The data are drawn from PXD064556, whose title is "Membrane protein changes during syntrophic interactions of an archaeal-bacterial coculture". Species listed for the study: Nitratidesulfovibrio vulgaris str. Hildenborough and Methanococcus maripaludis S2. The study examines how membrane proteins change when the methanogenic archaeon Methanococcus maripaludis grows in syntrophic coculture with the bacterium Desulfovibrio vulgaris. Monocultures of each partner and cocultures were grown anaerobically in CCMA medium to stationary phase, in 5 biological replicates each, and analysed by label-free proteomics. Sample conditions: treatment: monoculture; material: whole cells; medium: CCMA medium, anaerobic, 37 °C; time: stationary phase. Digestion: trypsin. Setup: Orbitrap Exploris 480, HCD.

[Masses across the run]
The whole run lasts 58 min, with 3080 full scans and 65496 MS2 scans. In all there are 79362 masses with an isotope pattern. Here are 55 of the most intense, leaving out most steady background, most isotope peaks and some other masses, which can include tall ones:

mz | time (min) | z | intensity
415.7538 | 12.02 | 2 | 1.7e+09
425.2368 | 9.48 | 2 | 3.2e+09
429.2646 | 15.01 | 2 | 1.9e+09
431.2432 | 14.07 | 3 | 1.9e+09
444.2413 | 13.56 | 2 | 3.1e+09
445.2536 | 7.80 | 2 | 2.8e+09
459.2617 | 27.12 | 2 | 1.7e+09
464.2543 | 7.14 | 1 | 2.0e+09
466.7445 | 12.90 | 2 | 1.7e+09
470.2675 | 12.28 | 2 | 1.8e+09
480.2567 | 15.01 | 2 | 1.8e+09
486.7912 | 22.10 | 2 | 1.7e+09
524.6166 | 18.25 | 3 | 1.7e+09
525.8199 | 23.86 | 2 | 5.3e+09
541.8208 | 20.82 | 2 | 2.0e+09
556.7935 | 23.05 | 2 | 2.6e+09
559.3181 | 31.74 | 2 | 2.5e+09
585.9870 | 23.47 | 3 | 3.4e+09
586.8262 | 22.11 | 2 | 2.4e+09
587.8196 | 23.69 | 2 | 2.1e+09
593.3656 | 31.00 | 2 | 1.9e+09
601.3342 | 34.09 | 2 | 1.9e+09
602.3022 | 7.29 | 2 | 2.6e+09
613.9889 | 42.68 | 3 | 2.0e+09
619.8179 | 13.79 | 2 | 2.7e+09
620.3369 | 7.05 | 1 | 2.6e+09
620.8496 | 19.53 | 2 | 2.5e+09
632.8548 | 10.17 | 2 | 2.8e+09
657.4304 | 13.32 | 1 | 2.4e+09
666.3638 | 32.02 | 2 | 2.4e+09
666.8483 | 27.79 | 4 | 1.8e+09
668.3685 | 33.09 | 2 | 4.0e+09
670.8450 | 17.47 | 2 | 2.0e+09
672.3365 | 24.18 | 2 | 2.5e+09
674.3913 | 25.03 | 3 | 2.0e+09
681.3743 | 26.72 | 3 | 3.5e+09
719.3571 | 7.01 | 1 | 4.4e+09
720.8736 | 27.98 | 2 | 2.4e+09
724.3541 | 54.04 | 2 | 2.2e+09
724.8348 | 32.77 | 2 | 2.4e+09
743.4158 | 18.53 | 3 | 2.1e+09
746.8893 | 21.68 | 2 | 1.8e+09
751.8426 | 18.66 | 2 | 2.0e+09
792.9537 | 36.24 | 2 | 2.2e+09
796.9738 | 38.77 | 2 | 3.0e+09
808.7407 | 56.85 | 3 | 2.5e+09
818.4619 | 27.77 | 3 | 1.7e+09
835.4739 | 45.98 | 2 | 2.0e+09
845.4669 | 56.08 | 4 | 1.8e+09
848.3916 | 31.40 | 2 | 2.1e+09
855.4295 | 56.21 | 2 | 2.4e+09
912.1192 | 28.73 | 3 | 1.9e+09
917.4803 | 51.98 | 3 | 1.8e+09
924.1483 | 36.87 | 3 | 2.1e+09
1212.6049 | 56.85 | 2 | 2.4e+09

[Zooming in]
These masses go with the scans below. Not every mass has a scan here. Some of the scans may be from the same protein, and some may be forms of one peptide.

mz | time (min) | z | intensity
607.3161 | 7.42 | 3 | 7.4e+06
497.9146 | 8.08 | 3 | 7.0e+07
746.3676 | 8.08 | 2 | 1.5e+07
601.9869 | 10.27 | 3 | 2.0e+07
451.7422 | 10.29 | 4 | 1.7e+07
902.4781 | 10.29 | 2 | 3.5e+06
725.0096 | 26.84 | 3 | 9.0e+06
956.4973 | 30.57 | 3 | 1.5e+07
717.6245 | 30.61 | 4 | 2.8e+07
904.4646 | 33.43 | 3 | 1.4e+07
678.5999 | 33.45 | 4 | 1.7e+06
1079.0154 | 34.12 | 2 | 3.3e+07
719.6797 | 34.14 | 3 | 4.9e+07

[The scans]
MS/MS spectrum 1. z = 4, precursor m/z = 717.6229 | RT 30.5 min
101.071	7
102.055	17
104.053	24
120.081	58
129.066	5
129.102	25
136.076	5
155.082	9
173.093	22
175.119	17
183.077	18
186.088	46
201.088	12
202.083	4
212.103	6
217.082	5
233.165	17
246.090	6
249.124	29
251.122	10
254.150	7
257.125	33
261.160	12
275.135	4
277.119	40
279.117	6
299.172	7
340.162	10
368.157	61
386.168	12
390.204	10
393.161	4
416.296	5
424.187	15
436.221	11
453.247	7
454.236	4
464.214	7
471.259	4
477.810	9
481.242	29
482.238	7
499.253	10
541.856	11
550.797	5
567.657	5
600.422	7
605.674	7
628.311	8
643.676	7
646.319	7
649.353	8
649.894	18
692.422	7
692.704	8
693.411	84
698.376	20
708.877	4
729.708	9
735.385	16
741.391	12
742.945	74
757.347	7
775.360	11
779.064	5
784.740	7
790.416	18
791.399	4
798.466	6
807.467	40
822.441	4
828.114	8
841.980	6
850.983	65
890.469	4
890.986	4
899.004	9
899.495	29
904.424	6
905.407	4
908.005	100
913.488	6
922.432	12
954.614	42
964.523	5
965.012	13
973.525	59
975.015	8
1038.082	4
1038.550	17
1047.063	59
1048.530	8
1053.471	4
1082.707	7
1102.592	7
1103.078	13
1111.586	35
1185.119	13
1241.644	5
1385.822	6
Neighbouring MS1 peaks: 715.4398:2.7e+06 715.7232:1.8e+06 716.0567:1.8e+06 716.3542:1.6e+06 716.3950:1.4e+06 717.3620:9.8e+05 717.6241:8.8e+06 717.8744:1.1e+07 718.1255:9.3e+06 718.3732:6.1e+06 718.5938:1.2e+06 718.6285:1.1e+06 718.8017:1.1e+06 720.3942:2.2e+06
Hits:
#1 EAGQLFEFMNSEVSSEKPKEAIIKR (prob. 0.99)
Protein: Ornithine cyclodeaminase (MMP1218, Q6LXX7)
Peak identities:
* 175.119 = y1 +R
* 416.296 = y3 +IK
* 600.422 = y5 +AI
* 954.614 = y8 +PKE
* 477.810 = y8++
* 1082.707 = y9 +K
* 541.856 = y9++
* 649.894 = y11++ +SE
* 1385.822 = y12 +S
* 693.411 = y12++
* 742.945 = y13++ +V
* 807.467 = y14++ +E
* 850.983 = y15++ +S
* 567.657 = y15+++
* 908.005 = y16++ +N
* 605.674 = y16+++
* 973.525 = y17++ +M
* 649.353 = y17+++
* 1047.063 = y18++ +F
* 698.376 = y18+++
* 1111.586 = y19++ +E
* 741.391 = y19+++
* 1185.119 = y20++ +F
* 790.416 = y20+++
* 1241.644 = y21++ +L
* 828.114 = y21+++
* 913.488 = y24+++ +AGQ
* 201.088 = b2 +EA
* 386.168 = b4 +GQ
* 499.253 = b5 +L
* 646.319 = b6 +F
* 775.360 = b7 +E
* 922.432 = b8 +F
* 1053.471 = b9 +M
* 798.466 = y14-H2O++
* 841.980 = y15-H2O++
* 899.004 = y16-H2O++
* 899.495 = y16-NH3++
* 964.523 = y17-H2O++
* 965.012 = y17-NH3++
* 1038.550 = y18-NH3++
* 1103.078 = y19-NH3++
* 183.077 = b2-H2O
* 368.157 = b4-H2O
* 481.242 = b5-H2O
* 628.311 = b6-H2O
* 757.347 = b7-H2O
* 904.424 = b8-H2O
* 905.407 = b8-NH3
* 102.055 = a1
* 173.093 = a2
* 471.259 = a5
* 129.066 = int. AG
* 186.088 = int. GQ
* 202.083 = int. NS
* 217.082 = int. SE
* 233.165 = int. LF-CO
* 246.090 = int. MN
* 249.124 = int. FE-CO
* 251.122 = int. FM-CO
* 257.125 = int. AGQ
* 261.160 = int. LF
* 277.119 = int. FE
* 279.117 = int. FM
* 299.172 = int. GQL
* 390.204 = int. LFE
* 393.161 = int. FMN
* 424.187 = int. FEF
* 101.071 = Q immonium
* 104.053 = M immonium
* 120.081 = F immonium

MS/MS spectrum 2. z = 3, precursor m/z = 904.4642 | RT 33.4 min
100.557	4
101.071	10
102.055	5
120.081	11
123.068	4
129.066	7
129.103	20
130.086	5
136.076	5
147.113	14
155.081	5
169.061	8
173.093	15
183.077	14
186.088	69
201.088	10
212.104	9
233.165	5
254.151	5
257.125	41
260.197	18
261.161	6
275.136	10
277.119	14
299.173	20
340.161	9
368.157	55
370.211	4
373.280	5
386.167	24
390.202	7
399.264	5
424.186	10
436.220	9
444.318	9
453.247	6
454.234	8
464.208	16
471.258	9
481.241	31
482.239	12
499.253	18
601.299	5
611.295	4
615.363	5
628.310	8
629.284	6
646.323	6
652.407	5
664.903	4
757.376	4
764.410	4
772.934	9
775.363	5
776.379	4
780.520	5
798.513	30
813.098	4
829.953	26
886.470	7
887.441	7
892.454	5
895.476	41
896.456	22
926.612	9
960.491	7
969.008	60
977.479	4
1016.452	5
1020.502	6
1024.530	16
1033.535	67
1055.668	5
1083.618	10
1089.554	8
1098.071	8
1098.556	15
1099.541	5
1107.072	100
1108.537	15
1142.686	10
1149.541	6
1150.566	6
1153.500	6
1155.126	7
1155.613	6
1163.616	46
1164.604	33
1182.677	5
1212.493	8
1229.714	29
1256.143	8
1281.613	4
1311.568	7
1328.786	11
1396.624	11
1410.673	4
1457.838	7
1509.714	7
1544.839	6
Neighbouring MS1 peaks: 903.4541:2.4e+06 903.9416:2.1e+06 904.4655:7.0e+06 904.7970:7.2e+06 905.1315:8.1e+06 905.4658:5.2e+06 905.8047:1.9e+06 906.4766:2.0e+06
Relative to scan 1, the neutral mass is about 156.09 Da lighter. Shared peaks include scan 1's b2, b4, b5, b6 and b7. Moved by the same mass, divided by the ion's charge: that scan's y3 to 260.197 (y2 here), y8 to 798.513 (y7 here), y9 to 926.612 (y8 here), y12 to 1229.714 (y11 here), y12++ to 615.363 (y11++ here).
Hits:
#1 EAGQLFEFMNSEVSSEKPKEAIIK (prob. 0.99)
Protein: Ornithine cyclodeaminase (MMP1218, Q6LXX7)
Peak identities:
* 147.113 = y1 +K
* 260.197 = y2 +I
* 373.280 = y3 +I
* 444.318 = y4 +A
* 798.513 = y7 +PKE
* 926.612 = y8 +K
* 1142.686 = y10 +SE
* 1229.714 = y11 +S
* 615.363 = y11++
* 1328.786 = y12 +V
* 664.903 = y12++
* 1457.838 = y13 +E
* 1544.839 = y14 +S
* 772.934 = y14++
* 829.953 = y15++ +N
* 895.476 = y16++ +M
* 969.008 = y17++ +F
* 1033.535 = y18++ +E
* 1107.072 = y19++ +F
* 1163.616 = y20++ +L
* 1256.143 = y22++ +GQ
* 201.088 = b2 +EA
* 386.167 = b4 +GQ
* 499.253 = b5 +L
* 646.323 = b6 +F
* 775.363 = b7 +E
* 129.103 = y1-H2O
* 130.086 = y1-NH3
* 764.410 = y14-NH3++
* 886.470 = y16-H2O++
* 960.491 = y17-NH3++
* 1024.530 = y18-H2O++
* 1098.071 = y19-H2O++
* 1098.556 = y19-NH3++
* 183.077 = b2-H2O
* 368.157 = b4-H2O
* 481.241 = b5-H2O
* 628.310 = b6-H2O
* 629.284 = b6-NH3
* 102.055 = a1
* 173.093 = a2
* 471.258 = a5
* 129.066 = int. AG
* 186.088 = int. GQ
* 233.165 = int. LF-CO
* 257.125 = int. AGQ
* 261.161 = int. LF
* 277.119 = int. FE
* 299.173 = int. GQL
* 370.211 = int. AGQL
* 390.202 = int. LFE
* 424.186 = int. FEF
* 652.407 = int. PKEAII
* 101.071 = Q immonium
* 120.081 = F immonium

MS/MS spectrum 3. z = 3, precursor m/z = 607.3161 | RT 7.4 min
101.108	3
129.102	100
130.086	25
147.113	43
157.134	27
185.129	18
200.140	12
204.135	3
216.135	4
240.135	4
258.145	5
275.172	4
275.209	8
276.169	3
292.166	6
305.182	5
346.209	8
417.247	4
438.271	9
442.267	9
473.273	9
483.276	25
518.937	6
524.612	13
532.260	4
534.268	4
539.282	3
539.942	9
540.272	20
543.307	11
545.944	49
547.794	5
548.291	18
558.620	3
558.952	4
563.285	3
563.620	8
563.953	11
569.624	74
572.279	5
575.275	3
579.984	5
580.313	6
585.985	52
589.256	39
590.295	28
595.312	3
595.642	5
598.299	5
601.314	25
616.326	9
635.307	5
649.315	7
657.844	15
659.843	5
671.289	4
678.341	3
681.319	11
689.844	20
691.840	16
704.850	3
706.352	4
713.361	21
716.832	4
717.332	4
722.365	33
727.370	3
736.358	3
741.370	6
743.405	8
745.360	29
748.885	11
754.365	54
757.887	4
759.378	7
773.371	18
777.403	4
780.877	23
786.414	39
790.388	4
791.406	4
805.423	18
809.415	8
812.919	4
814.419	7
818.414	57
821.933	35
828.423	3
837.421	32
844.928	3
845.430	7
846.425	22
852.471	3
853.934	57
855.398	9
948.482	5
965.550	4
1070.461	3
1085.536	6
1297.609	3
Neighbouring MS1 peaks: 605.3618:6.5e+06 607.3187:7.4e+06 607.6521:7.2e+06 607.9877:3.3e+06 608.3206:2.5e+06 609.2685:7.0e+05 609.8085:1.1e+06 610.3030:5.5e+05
Hits:
#1 IAKEM[Oxidation]HEIREEYKK (prob. 0.90)
Protein: Ornithine cyclodeaminase (MMP1218, Q6LXX7)
Peak identities:
* 147.113 = y1 +K
* 275.209 = y2 +K
* 438.271 = y3 +Y
* 965.550 = y7
* 483.276 = y7++
* 547.794 = y8++ +E
* 616.326 = y9++ +H
* 689.844 = y10++ +M[Oxidation]
* 754.365 = y11++ +E
* 818.414 = y12++ +K
* 545.944 = y12+++
* 853.934 = y13++ +A
* 569.624 = y13+++
* 185.129 = b2 +IA
* 442.267 = b4 +KE
* 855.398 = b7 +M[Oxidation]HE
* 691.840 = b11++
* 773.371 = b12++ +Y
* 837.421 = b13++ +K
* 129.102 = y1-H2O
* 130.086 = y1-NH3
* 678.341 = y5-H2O
* 539.282 = y8-NH3++
* 657.844 = y10-CH4SO++
* 722.365 = y11-CH4SO++
* 745.360 = y11-H2O++
* 786.414 = y12-CH4SO++
* 809.415 = y12-H2O++
* 821.933 = y13-CH4SO++
* 844.928 = y13-H2O++
* 572.279 = b5-NH3
* 791.406 = b7-CH4SO
* 828.423 = b13-H2O++
* 157.134 = a2
* 585.985 = parent-CH4SO+++
* 601.314 = parent-H2O+++
* 101.108 = K immonium

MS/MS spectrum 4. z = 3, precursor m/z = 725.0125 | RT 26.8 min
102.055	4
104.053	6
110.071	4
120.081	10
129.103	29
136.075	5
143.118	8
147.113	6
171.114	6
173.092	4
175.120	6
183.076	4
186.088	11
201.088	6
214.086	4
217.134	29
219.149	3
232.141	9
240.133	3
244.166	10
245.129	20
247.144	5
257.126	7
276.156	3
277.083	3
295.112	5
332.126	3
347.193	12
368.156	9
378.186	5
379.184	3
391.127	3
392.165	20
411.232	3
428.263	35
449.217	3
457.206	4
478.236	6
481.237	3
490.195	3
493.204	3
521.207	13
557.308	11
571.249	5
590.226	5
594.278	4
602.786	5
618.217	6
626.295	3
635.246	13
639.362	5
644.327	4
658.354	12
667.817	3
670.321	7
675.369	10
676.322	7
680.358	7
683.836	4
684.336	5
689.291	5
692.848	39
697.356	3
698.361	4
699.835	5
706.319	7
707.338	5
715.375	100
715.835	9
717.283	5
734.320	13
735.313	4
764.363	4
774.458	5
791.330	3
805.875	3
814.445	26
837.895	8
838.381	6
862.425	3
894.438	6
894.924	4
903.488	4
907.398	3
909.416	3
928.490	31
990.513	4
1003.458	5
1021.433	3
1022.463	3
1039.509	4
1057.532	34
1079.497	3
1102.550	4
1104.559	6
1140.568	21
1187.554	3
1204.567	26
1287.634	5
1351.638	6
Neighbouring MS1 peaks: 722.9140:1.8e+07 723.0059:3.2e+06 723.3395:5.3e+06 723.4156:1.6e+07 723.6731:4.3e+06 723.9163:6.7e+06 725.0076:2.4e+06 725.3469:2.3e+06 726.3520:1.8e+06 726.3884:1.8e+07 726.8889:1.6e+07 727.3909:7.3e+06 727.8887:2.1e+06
Compared with scan 2, the neutral mass is about 538.36 Da lighter. Recurring here: scan 2's b2 and y1. Moved by the same mass, divided by the ion's charge: scan 2's y16++ to 626.295 (y11++ here), y17++ to 699.835 (y12++ here), y18++ to 764.363 (y13++ here), y19++ to 837.895 (y14++ here), y20++ to 894.438 (y15++ here).
Hits:
#1 EAGQLFEFM[Oxidation]NSEVSSEKPK (prob. 0.90)
Protein: Ornithine cyclodeaminase (MMP1218, Q6LXX7)
Peak identities:
* 147.113 = y1 +K
* 244.166 = y2 +P
* 675.369 = y6
* 903.488 = y8 +EV
* 990.513 = y9 +S
* 1104.559 = y10 +N
* 626.295 = y11++ +M[Oxidation]
* 699.835 = y12++ +F
* 764.363 = y13++ +E
* 837.895 = y14++ +F
* 894.438 = y15++ +L
* 201.088 = b2 +EA
* 129.103 = y1-H2O
* 183.076 = b2-H2O
* 368.156 = b4-H2O
* 481.237 = b5-H2O
* 102.055 = a1
* 173.092 = a2
* 104.053 = M immonium
* 120.081 = F immonium

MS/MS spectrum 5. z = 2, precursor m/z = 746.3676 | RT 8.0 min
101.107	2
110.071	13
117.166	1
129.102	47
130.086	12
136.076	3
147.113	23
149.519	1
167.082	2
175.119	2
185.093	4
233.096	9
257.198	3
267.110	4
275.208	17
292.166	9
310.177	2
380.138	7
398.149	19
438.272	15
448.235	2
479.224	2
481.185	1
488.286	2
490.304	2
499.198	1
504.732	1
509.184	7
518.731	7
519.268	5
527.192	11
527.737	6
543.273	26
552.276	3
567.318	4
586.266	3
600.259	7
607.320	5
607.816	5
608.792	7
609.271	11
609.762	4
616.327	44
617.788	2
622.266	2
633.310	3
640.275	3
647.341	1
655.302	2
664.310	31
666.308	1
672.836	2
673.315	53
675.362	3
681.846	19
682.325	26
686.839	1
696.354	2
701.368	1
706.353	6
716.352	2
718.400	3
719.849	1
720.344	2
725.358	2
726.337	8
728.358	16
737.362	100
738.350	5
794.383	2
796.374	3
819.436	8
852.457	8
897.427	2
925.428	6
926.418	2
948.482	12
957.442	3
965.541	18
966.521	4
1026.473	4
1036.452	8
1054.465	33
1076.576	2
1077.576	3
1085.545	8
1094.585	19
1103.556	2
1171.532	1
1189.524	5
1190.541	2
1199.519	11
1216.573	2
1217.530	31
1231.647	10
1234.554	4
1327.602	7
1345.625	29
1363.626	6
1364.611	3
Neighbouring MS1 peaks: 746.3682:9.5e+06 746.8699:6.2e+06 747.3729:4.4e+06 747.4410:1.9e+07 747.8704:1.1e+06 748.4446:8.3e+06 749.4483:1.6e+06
Against scan 3, the neutral mass is about 328.21 Da lighter. Recurring here: that scan's y1, y2, y3, y7 and y9++. Shifted by that mass, divided by the ion's charge: that scan's b7 to 527.192 (b4 here), b11++ to 527.737 (b8++ here), b12++ to 609.271 (b9++ here), b13++ to 673.315 (b10++ here).
Hits:
#1 EMHEIREEYKK (prob. 0.99)
Protein: Ornithine cyclodeaminase (MMP1218, Q6LXX7)
Peak identities:
* 147.113 = y1 +K
* 275.208 = y2 +K
* 438.272 = y3 +Y
* 567.318 = y4 +E
* 696.354 = y5 +E
* 852.457 = y6 +R
* 965.541 = y7 +I
* 1094.585 = y8 +E
* 1231.647 = y9 +H
* 616.327 = y9++
* 681.846 = y10++ +M
* 398.149 = b3 +EMH
* 527.192 = b4 +E
* 640.275 = b5 +I
* 796.374 = b6 +R
* 925.428 = b7 +E
* 1054.465 = b8 +E
* 527.737 = b8++
* 1217.530 = b9 +Y
* 609.271 = b9++
* 1345.625 = b10 +K
* 673.315 = b10++
* 129.102 = y1-H2O
* 130.086 = y1-NH3
* 257.198 = y2-H2O
* 1076.576 = y8-H2O
* 607.320 = y9-H2O++
* 607.816 = y9-NH3++
* 672.836 = y10-H2O++
* 380.138 = b3-H2O
* 509.184 = b4-H2O
* 622.266 = b5-H2O
* 1036.452 = b8-H2O
* 518.731 = b8-H2O++
* 1199.519 = b9-H2O
* 600.259 = b9-H2O++
* 1327.602 = b10-H2O
* 664.310 = b10-H2O++
* 233.096 = a2
* 499.198 = a4
* 897.427 = a7
* 1026.473 = a8
* 737.362 = parent-H2O++
* 267.110 = int. HE
* 292.166 = int. YK
* 101.107 = K immonium
* 110.071 = H immonium
* 136.076 = Y immonium
* 1077.576 = y8-H2O iso1

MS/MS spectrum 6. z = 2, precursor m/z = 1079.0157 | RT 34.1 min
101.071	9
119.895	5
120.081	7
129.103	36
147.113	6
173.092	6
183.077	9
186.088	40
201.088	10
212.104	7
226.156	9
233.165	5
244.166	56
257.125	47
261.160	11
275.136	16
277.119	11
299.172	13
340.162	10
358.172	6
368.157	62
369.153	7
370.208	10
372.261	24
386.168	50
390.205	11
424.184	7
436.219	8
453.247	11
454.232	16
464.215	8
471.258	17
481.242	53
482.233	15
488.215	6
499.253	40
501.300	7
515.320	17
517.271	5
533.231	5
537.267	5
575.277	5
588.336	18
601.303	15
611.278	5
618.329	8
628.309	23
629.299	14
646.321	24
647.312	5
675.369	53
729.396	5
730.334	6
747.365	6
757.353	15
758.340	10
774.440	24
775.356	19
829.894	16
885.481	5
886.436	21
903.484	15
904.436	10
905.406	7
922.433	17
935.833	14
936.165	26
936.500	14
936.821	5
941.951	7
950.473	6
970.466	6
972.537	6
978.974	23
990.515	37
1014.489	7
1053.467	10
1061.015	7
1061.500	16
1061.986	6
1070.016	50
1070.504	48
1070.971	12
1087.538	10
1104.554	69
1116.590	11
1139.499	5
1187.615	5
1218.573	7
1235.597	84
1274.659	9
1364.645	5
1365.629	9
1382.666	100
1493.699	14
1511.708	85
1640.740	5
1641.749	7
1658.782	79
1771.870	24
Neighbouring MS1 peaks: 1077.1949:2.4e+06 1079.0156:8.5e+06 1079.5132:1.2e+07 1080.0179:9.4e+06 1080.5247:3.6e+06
Compared with scan 4, this peptide measures about 16.00 Da lighter. Recurring here: that scan's b2, y1, y2, y6, y8, y9 and y10. Shifted by that mass, divided by the ion's charge: scan 4's y14++ to 829.894, y15++ to 886.436.
Hits:
#1 EAGQLFEFMNSEVSSEKPK (prob. 0.99)
Protein: Ornithine cyclodeaminase (MMP1218, Q6LXX7)
Peak identities:
* 147.113 = y1 +K
* 244.166 = y2 +P
* 372.261 = y3 +K
* 501.300 = y4 +E
* 588.336 = y5 +S
* 675.369 = y6 +S
* 774.440 = y7 +V
* 903.484 = y8 +E
* 990.515 = y9 +S
* 1104.554 = y10 +N
* 1235.597 = y11 +M
* 1382.666 = y12 +F
* 1511.708 = y13 +E
* 1658.782 = y14 +F
* 829.894 = y14++
* 1771.870 = y15 +L
* 886.436 = y15++
* 978.974 = y17++ +GQ
* 1014.489 = y18++ +A
* 201.088 = b2 +EA
* 386.168 = b4 +GQ
* 499.253 = b5 +L
* 646.321 = b6 +F
* 922.433 = b8 +EF
* 1053.467 = b9 +M
* 129.103 = y1-H2O
* 226.156 = y2-H2O
* 1087.538 = y10-NH3
* 1218.573 = y11-NH3
* 1364.645 = y12-H2O
* 1365.629 = y12-NH3
* 1493.699 = y13-H2O
* 1641.749 = y14-NH3
* 941.951 = y16-NH3++
* 970.466 = y17-NH3++
* 183.077 = b2-H2O
* 368.157 = b4-H2O
* 481.242 = b5-H2O
* 628.309 = b6-H2O
* 629.299 = b6-NH3
* 757.353 = b7-H2O
* 758.340 = b7-NH3
* 905.406 = b8-NH3
* 173.092 = a2
* 358.172 = a4
* 471.258 = a5
* 618.329 = a6
* 1070.016 = parent-H2O++
* 1070.504 = parent-NH3++
* 186.088 = int. GQ
* 233.165 = int. LF-CO
* 257.125 = int. AGQ
* 261.160 = int. LF
* 277.119 = int. FE
* 299.172 = int. GQL
* 370.208 = int. AGQL
* 390.205 = int. LFE
* 101.071 = Q immonium
* 120.081 = F immonium

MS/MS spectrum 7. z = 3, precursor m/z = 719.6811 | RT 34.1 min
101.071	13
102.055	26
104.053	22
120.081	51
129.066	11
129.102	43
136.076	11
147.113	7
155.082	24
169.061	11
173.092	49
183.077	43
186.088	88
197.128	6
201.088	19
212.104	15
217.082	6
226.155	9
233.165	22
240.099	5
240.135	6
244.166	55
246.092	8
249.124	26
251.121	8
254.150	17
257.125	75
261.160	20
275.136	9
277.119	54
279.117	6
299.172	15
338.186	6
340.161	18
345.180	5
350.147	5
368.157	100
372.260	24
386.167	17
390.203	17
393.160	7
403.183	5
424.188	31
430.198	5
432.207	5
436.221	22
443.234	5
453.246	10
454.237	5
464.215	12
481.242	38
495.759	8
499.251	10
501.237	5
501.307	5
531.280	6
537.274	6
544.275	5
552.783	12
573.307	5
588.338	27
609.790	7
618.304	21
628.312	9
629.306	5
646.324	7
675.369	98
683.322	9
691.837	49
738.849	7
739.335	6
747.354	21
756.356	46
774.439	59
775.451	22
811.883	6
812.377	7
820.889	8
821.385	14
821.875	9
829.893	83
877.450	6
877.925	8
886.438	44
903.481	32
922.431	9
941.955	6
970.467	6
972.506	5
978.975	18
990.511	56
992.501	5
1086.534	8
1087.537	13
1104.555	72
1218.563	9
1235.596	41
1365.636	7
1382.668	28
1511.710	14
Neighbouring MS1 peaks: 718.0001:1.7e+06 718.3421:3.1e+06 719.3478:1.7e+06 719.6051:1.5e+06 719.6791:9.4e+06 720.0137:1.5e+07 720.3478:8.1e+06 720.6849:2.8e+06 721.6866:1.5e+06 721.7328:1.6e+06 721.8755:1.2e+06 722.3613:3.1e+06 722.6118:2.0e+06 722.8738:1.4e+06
The same neutral mass as scan 6, at another charge and at about the same time. The peaks in common include that scan's y9, y10, y11, y12, y13, y14++, y15++ and y17++.
Hits:
#1 EAGQLFEFMNSEVSSEKPK (prob. 0.99)
Protein: Ornithine cyclodeaminase (MMP1218, Q6LXX7)
Peak identities:
* 147.113 = y1 +K
* 244.166 = y2 +P
* 372.260 = y3 +K
* 501.307 = y4 +E
* 588.338 = y5 +S
* 675.369 = y6 +S
* 338.186 = y6++
* 774.439 = y7 +V
* 903.481 = y8 +E
* 990.511 = y9 +S
* 495.759 = y9++
* 1104.555 = y10 +N
* 552.783 = y10++
* 1235.596 = y11 +M
* 618.304 = y11++
* 1382.668 = y12 +F
* 691.837 = y12++
* 1511.710 = y13 +E
* 756.356 = y13++
* 829.893 = y14++ +F
* 886.438 = y15++ +L
* 978.975 = y17++ +GQ
* 201.088 = b2 +EA
* 386.167 = b4 +GQ
* 499.251 = b5 +L
* 646.324 = b6 +F
* 922.431 = b8 +EF
* 129.102 = y1-H2O
* 226.155 = y2-H2O
* 443.234 = y8-H2O++
* 972.506 = y9-H2O
* 1086.534 = y10-H2O
* 1087.537 = y10-NH3
* 544.275 = y10-NH3++
* 1218.563 = y11-NH3
* 609.790 = y11-NH3++
* 1365.636 = y12-NH3
* 683.322 = y12-NH3++
* 747.354 = y13-H2O++
* 820.889 = y14-H2O++
* 821.385 = y14-NH3++
* 877.925 = y15-NH3++
* 941.955 = y16-NH3++
* 970.467 = y17-NH3++
* 183.077 = b2-H2O
* 240.099 = b3-H2O
* 368.157 = b4-H2O
* 481.242 = b5-H2O
* 628.312 = b6-H2O
* 102.055 = a1
* 173.092 = a2
* 129.066 = int. AG
* 186.088 = int. GQ
* 217.082 = int. SE
* 233.165 = int. LF-CO
* 246.092 = int. MN
* 249.124 = int. FE-CO
* 251.121 = int. FM-CO
* 257.125 = int. AGQ
* 261.160 = int. LF
* 277.119 = int. FE
* 279.117 = int. FM
* 299.172 = int. GQL
* 345.180 = int. SEK
* 390.203 = int. LFE
* 393.160 = int. FMN
* 403.183 = int. SEVS
* 424.188 = int. FEF
* 432.207 = int. SSEK
* 537.274 = int. LFEF
* 101.071 = Q immonium
* 104.053 = M immonium
* 120.081 = F immonium

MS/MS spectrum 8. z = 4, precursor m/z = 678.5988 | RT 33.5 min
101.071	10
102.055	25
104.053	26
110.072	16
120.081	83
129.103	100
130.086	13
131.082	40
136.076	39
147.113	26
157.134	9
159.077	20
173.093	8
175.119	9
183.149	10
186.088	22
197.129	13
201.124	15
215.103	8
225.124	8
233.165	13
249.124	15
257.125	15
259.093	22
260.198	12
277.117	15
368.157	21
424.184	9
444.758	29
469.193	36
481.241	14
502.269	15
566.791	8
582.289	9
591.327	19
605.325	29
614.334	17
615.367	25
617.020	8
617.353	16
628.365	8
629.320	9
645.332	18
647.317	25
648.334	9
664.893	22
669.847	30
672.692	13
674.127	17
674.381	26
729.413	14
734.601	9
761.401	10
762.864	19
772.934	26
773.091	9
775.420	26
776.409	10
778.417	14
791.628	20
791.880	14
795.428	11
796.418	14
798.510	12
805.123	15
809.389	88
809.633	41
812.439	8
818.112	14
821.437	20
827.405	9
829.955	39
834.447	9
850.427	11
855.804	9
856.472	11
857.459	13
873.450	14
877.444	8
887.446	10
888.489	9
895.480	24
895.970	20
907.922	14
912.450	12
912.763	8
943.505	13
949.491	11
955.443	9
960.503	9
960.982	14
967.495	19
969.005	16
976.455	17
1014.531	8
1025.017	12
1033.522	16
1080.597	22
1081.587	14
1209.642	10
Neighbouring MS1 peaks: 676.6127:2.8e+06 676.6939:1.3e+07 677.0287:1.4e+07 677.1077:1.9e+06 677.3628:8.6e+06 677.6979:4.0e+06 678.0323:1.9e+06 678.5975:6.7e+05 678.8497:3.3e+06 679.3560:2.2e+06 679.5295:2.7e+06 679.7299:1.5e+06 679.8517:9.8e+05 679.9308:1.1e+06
Same neutral mass as scan 2, at another charge and at about the same time. Recurring here: that scan's y7, y11++, y12++, y14++, y15++, y16++, y17++ and y18++.
Hits:
#1 EAGQLFEFMNSEVSSEKPKEAIIK (prob. 0.90)
Protein: Ornithine cyclodeaminase (MMP1218, Q6LXX7)
Peak identities:
* 147.113 = y1 +K
* 260.198 = y2 +I
* 798.510 = y7
* 615.367 = y11++
* 664.893 = y12++ +V
* 729.413 = y13++ +E
* 772.934 = y14++ +S
* 829.955 = y15++ +N
* 895.480 = y16++ +M
* 969.005 = y17++ +F
* 1033.522 = y18++ +E
* 129.103 = y1-H2O
* 130.086 = y1-NH3
* 821.437 = y15-NH3++
* 960.503 = y17-NH3++
* 1025.017 = y18-NH3++
* 368.157 = b4-H2O
* 481.241 = b5-H2O
* 102.055 = a1
* 173.093 = a2
* 257.125 = int. AGQ
* 101.071 = Q immonium
* 104.053 = M immonium
* 120.081 = F immonium

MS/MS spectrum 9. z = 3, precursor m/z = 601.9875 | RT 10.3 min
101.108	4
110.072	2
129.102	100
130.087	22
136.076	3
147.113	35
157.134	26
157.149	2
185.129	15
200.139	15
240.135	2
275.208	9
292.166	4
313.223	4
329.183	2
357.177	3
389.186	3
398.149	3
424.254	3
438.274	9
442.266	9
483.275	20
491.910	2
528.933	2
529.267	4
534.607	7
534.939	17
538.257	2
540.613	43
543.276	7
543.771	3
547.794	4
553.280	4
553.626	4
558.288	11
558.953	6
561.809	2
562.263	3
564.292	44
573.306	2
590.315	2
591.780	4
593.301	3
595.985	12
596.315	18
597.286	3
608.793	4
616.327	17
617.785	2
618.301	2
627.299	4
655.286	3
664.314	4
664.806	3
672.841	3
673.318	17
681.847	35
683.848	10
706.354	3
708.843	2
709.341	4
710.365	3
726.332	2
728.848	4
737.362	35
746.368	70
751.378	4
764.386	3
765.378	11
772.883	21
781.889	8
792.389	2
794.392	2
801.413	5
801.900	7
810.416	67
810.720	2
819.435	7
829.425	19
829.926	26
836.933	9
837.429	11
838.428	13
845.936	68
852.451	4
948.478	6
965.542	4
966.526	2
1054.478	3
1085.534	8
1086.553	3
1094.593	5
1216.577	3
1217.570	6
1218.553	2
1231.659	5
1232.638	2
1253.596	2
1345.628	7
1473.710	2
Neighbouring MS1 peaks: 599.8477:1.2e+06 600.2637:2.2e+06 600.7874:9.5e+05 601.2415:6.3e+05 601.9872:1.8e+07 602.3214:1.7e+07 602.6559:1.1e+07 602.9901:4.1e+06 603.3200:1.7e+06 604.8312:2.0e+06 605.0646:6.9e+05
Against scan 3, this peptide measures about 15.99 Da lighter. The peaks in common include scan 3's b4, y1, y2, y3, y7, y7++, y8++ and y9++. Shifted by that mass, divided by the ion's charge: that scan's b11++ to 683.848, b12++ to 765.378, b13++ to 829.425, y10++ to 681.847, y11++ to 746.368.
Hits:
#1 IAKEMHEIREEYKK (prob. 0.99)
Protein: Ornithine cyclodeaminase (MMP1218, Q6LXX7)
Peak identities:
* 147.113 = y1 +K
* 275.208 = y2 +K
* 438.274 = y3 +Y
* 852.451 = y6 +REE
* 965.542 = y7 +I
* 483.275 = y7++
* 1094.593 = y8 +E
* 547.794 = y8++
* 1231.659 = y9 +H
* 616.327 = y9++
* 681.847 = y10++ +M
* 746.368 = y11++ +E
* 810.416 = y12++ +K
* 540.613 = y12+++
* 845.936 = y13++ +A
* 564.292 = y13+++
* 185.129 = b2 +IA
* 313.223 = b3 +K
* 442.266 = b4 +E
* 573.306 = b5 +M
* 710.365 = b6 +H
* 683.848 = b11++
* 765.378 = b12++ +Y
* 829.425 = b13++ +K
* 129.102 = y1-H2O
* 130.087 = y1-NH3
* 672.841 = y10-H2O++
* 1473.710 = y11-H2O
* 737.362 = y11-H2O++
* 801.413 = y12-H2O++
* 801.900 = y12-NH3++
* 836.933 = y13-H2O++
* 837.429 = y13-NH3++
* 424.254 = b4-H2O
* 157.134 = a2
* 595.985 = parent-H2O+++
* 596.315 = parent-NH3+++
* 200.139 = int. AK
* 292.166 = int. YK
* 329.183 = int. AKE
* 389.186 = int. KEM
* 398.149 = int. EMH
* 101.108 = K immonium
* 110.072 = H immonium
* 136.076 = Y immonium
* 829.926 = b13++ iso1

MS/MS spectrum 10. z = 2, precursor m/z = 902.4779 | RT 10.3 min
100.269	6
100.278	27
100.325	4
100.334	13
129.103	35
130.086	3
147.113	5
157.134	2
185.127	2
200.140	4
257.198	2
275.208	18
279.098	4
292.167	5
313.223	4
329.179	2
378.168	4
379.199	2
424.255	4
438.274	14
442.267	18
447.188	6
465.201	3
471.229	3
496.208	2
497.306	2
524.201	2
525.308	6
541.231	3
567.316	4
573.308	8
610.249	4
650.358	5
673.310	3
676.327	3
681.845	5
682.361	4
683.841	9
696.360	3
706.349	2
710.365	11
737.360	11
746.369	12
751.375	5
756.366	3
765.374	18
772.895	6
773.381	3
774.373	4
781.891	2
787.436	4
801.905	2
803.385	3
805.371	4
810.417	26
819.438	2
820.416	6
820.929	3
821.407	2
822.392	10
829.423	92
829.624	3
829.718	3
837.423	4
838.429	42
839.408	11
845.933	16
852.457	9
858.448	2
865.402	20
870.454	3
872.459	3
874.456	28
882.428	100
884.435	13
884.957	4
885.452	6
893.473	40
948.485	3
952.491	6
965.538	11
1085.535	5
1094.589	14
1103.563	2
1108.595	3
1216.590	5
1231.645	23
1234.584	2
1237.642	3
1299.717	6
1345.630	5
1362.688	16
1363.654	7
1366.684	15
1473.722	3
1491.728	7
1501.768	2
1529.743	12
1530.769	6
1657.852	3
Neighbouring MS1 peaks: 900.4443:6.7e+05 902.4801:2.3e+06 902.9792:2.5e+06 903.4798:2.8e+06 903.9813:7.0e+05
The same neutral mass as scan 9, at another charge and at about the same time. Recurring here: scan 9's y6, y7, y8, y9, y10++, y11++, y12++ and y13++.
Hits:
#1 IAKEMHEIREEYKK (prob. 0.99)
Protein: Ornithine cyclodeaminase (MMP1218, Q6LXX7)
Peak identities:
* 147.113 = y1 +K
* 275.208 = y2 +K
* 438.274 = y3 +Y
* 567.316 = y4 +E
* 696.360 = y5 +E
* 852.457 = y6 +R
* 965.538 = y7 +I
* 1094.589 = y8 +E
* 1231.645 = y9 +H
* 1362.688 = y10 +M
* 681.845 = y10++
* 1491.728 = y11 +E
* 746.369 = y11++
* 810.417 = y12++ +K
* 845.933 = y13++ +A
* 185.127 = b2 +IA
* 313.223 = b3 +K
* 442.267 = b4 +E
* 573.308 = b5 +M
* 710.365 = b6 +H
* 839.408 = b7 +E
* 952.491 = b8 +I
* 1108.595 = b9 +R
* 1237.642 = b10 +E
* 1366.684 = b11 +E
* 683.841 = b11++
* 1529.743 = b12 +Y
* 765.374 = b12++
* 1657.852 = b13 +K
* 829.423 = b13++
* 129.103 = y1-H2O
* 130.086 = y1-NH3
* 257.198 = y2-H2O
* 1473.722 = y11-H2O
* 737.360 = y11-H2O++
* 801.905 = y12-NH3++
* 837.423 = y13-NH3++
* 424.255 = b4-H2O
* 821.407 = b7-H2O
* 822.392 = b7-NH3
* 756.366 = b12-H2O++
* 820.416 = b13-H2O++
* 157.134 = a2
* 893.473 = parent-H2O++
* 200.140 = int. AK
* 292.167 = int. YK

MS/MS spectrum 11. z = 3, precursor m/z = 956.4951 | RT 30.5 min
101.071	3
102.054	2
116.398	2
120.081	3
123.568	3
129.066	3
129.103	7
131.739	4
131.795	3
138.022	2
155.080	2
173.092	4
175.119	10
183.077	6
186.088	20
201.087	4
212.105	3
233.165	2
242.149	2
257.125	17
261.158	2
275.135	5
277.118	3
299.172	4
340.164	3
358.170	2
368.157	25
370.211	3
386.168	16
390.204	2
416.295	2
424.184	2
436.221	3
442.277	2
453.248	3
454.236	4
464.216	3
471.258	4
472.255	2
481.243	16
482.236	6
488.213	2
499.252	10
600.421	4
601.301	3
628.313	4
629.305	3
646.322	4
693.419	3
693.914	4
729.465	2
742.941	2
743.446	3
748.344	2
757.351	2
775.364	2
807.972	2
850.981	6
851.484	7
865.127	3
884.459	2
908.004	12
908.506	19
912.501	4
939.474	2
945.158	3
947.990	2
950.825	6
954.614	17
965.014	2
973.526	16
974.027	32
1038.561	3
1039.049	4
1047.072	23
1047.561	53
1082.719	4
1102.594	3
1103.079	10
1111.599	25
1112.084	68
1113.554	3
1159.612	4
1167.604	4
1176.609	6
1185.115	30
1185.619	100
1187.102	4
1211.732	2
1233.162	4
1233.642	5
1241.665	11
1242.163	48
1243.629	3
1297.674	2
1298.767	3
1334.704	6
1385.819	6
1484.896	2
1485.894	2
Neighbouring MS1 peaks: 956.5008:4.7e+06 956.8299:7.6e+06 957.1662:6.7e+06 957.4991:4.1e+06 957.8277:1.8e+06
Same neutral mass as scan 1, at another charge and at about the same time. The peaks in common include that scan's y12++, y13++, y15++, y16++, y17++, y18++, y20++ and y21++.
Hits:
#1 EAGQLFEFMNSEVSSEKPKEAIIKR (prob. 0.99)
Protein: Ornithine cyclodeaminase (MMP1218, Q6LXX7)
Peak identities:
* 175.119 = y1 +R
* 416.295 = y3 +IK
* 600.421 = y5 +AI
* 729.465 = y6 +E
* 954.614 = y8 +PK
* 1082.719 = y9 +K
* 1298.767 = y11 +SE
* 1385.819 = y12 +S
* 693.419 = y12++
* 1484.896 = y13 +V
* 742.941 = y13++
* 850.981 = y15++ +SE
* 908.004 = y16++ +N
* 973.526 = y17++ +M
* 1047.072 = y18++ +F
* 1185.115 = y20++ +FE
* 1241.665 = y21++ +L
* 201.087 = b2 +EA
* 386.168 = b4 +GQ
* 499.252 = b5 +L
* 646.322 = b6 +F
* 775.364 = b7 +E
* 965.014 = y17-NH3++
* 1038.561 = y18-NH3++
* 1103.079 = y19-NH3++
* 1176.609 = y20-NH3++
* 1233.162 = y21-NH3++
* 183.077 = b2-H2O
* 368.157 = b4-H2O
* 481.243 = b5-H2O
* 628.313 = b6-H2O
* 757.351 = b7-H2O
* 102.054 = a1
* 173.092 = a2
* 358.170 = a4
* 471.258 = a5
* 950.825 = parent-NH3+++
* 257.125 = int. AGQ
* 299.172 = int. GQL
* 370.211 = int. AGQL
* 390.204 = int. LFE
* 101.071 = Q immonium
* 120.081 = F immonium
* 743.446 = y13++ iso1
* 851.484 = y15++ iso1
* 908.506 = y16++ iso1
* 974.027 = y17++ iso1
* 1485.894 = y13 iso1

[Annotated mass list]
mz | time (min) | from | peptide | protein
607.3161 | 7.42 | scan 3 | IAKEM[Oxidation]HEIREEYKK | MMP1218
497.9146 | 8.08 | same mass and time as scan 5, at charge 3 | EMHEIREEYKK | MMP1218
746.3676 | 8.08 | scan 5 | EMHEIREEYKK | MMP1218
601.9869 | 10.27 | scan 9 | IAKEMHEIREEYKK | MMP1218
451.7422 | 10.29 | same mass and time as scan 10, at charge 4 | IAKEMHEIREEYKK | MMP1218
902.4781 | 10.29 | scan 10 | IAKEMHEIREEYKK | MMP1218
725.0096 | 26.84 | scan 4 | EAGQLFEFM[Oxidation]NSEVSSEKPK | MMP1218
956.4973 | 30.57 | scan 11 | EAGQLFEFMNSEVSSEKPKEAIIKR | MMP1218
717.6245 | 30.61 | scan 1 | EAGQLFEFMNSEVSSEKPKEAIIKR | MMP1218
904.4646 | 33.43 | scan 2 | EAGQLFEFMNSEVSSEKPKEAIIK | MMP1218
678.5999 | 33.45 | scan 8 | EAGQLFEFMNSEVSSEKPKEAIIK | MMP1218
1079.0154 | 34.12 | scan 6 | EAGQLFEFMNSEVSSEKPK | MMP1218
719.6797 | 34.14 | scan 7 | EAGQLFEFMNSEVSSEKPK | MMP1218

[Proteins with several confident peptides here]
- Scans 1, 2, 3, 4, 5, 6, 7, 8, 9, 10 and 11: 5 peptides of Ornithine cyclodeaminase (MMP1218, Q6LXX7). These scans cover residues 164-202 of its 415 residues.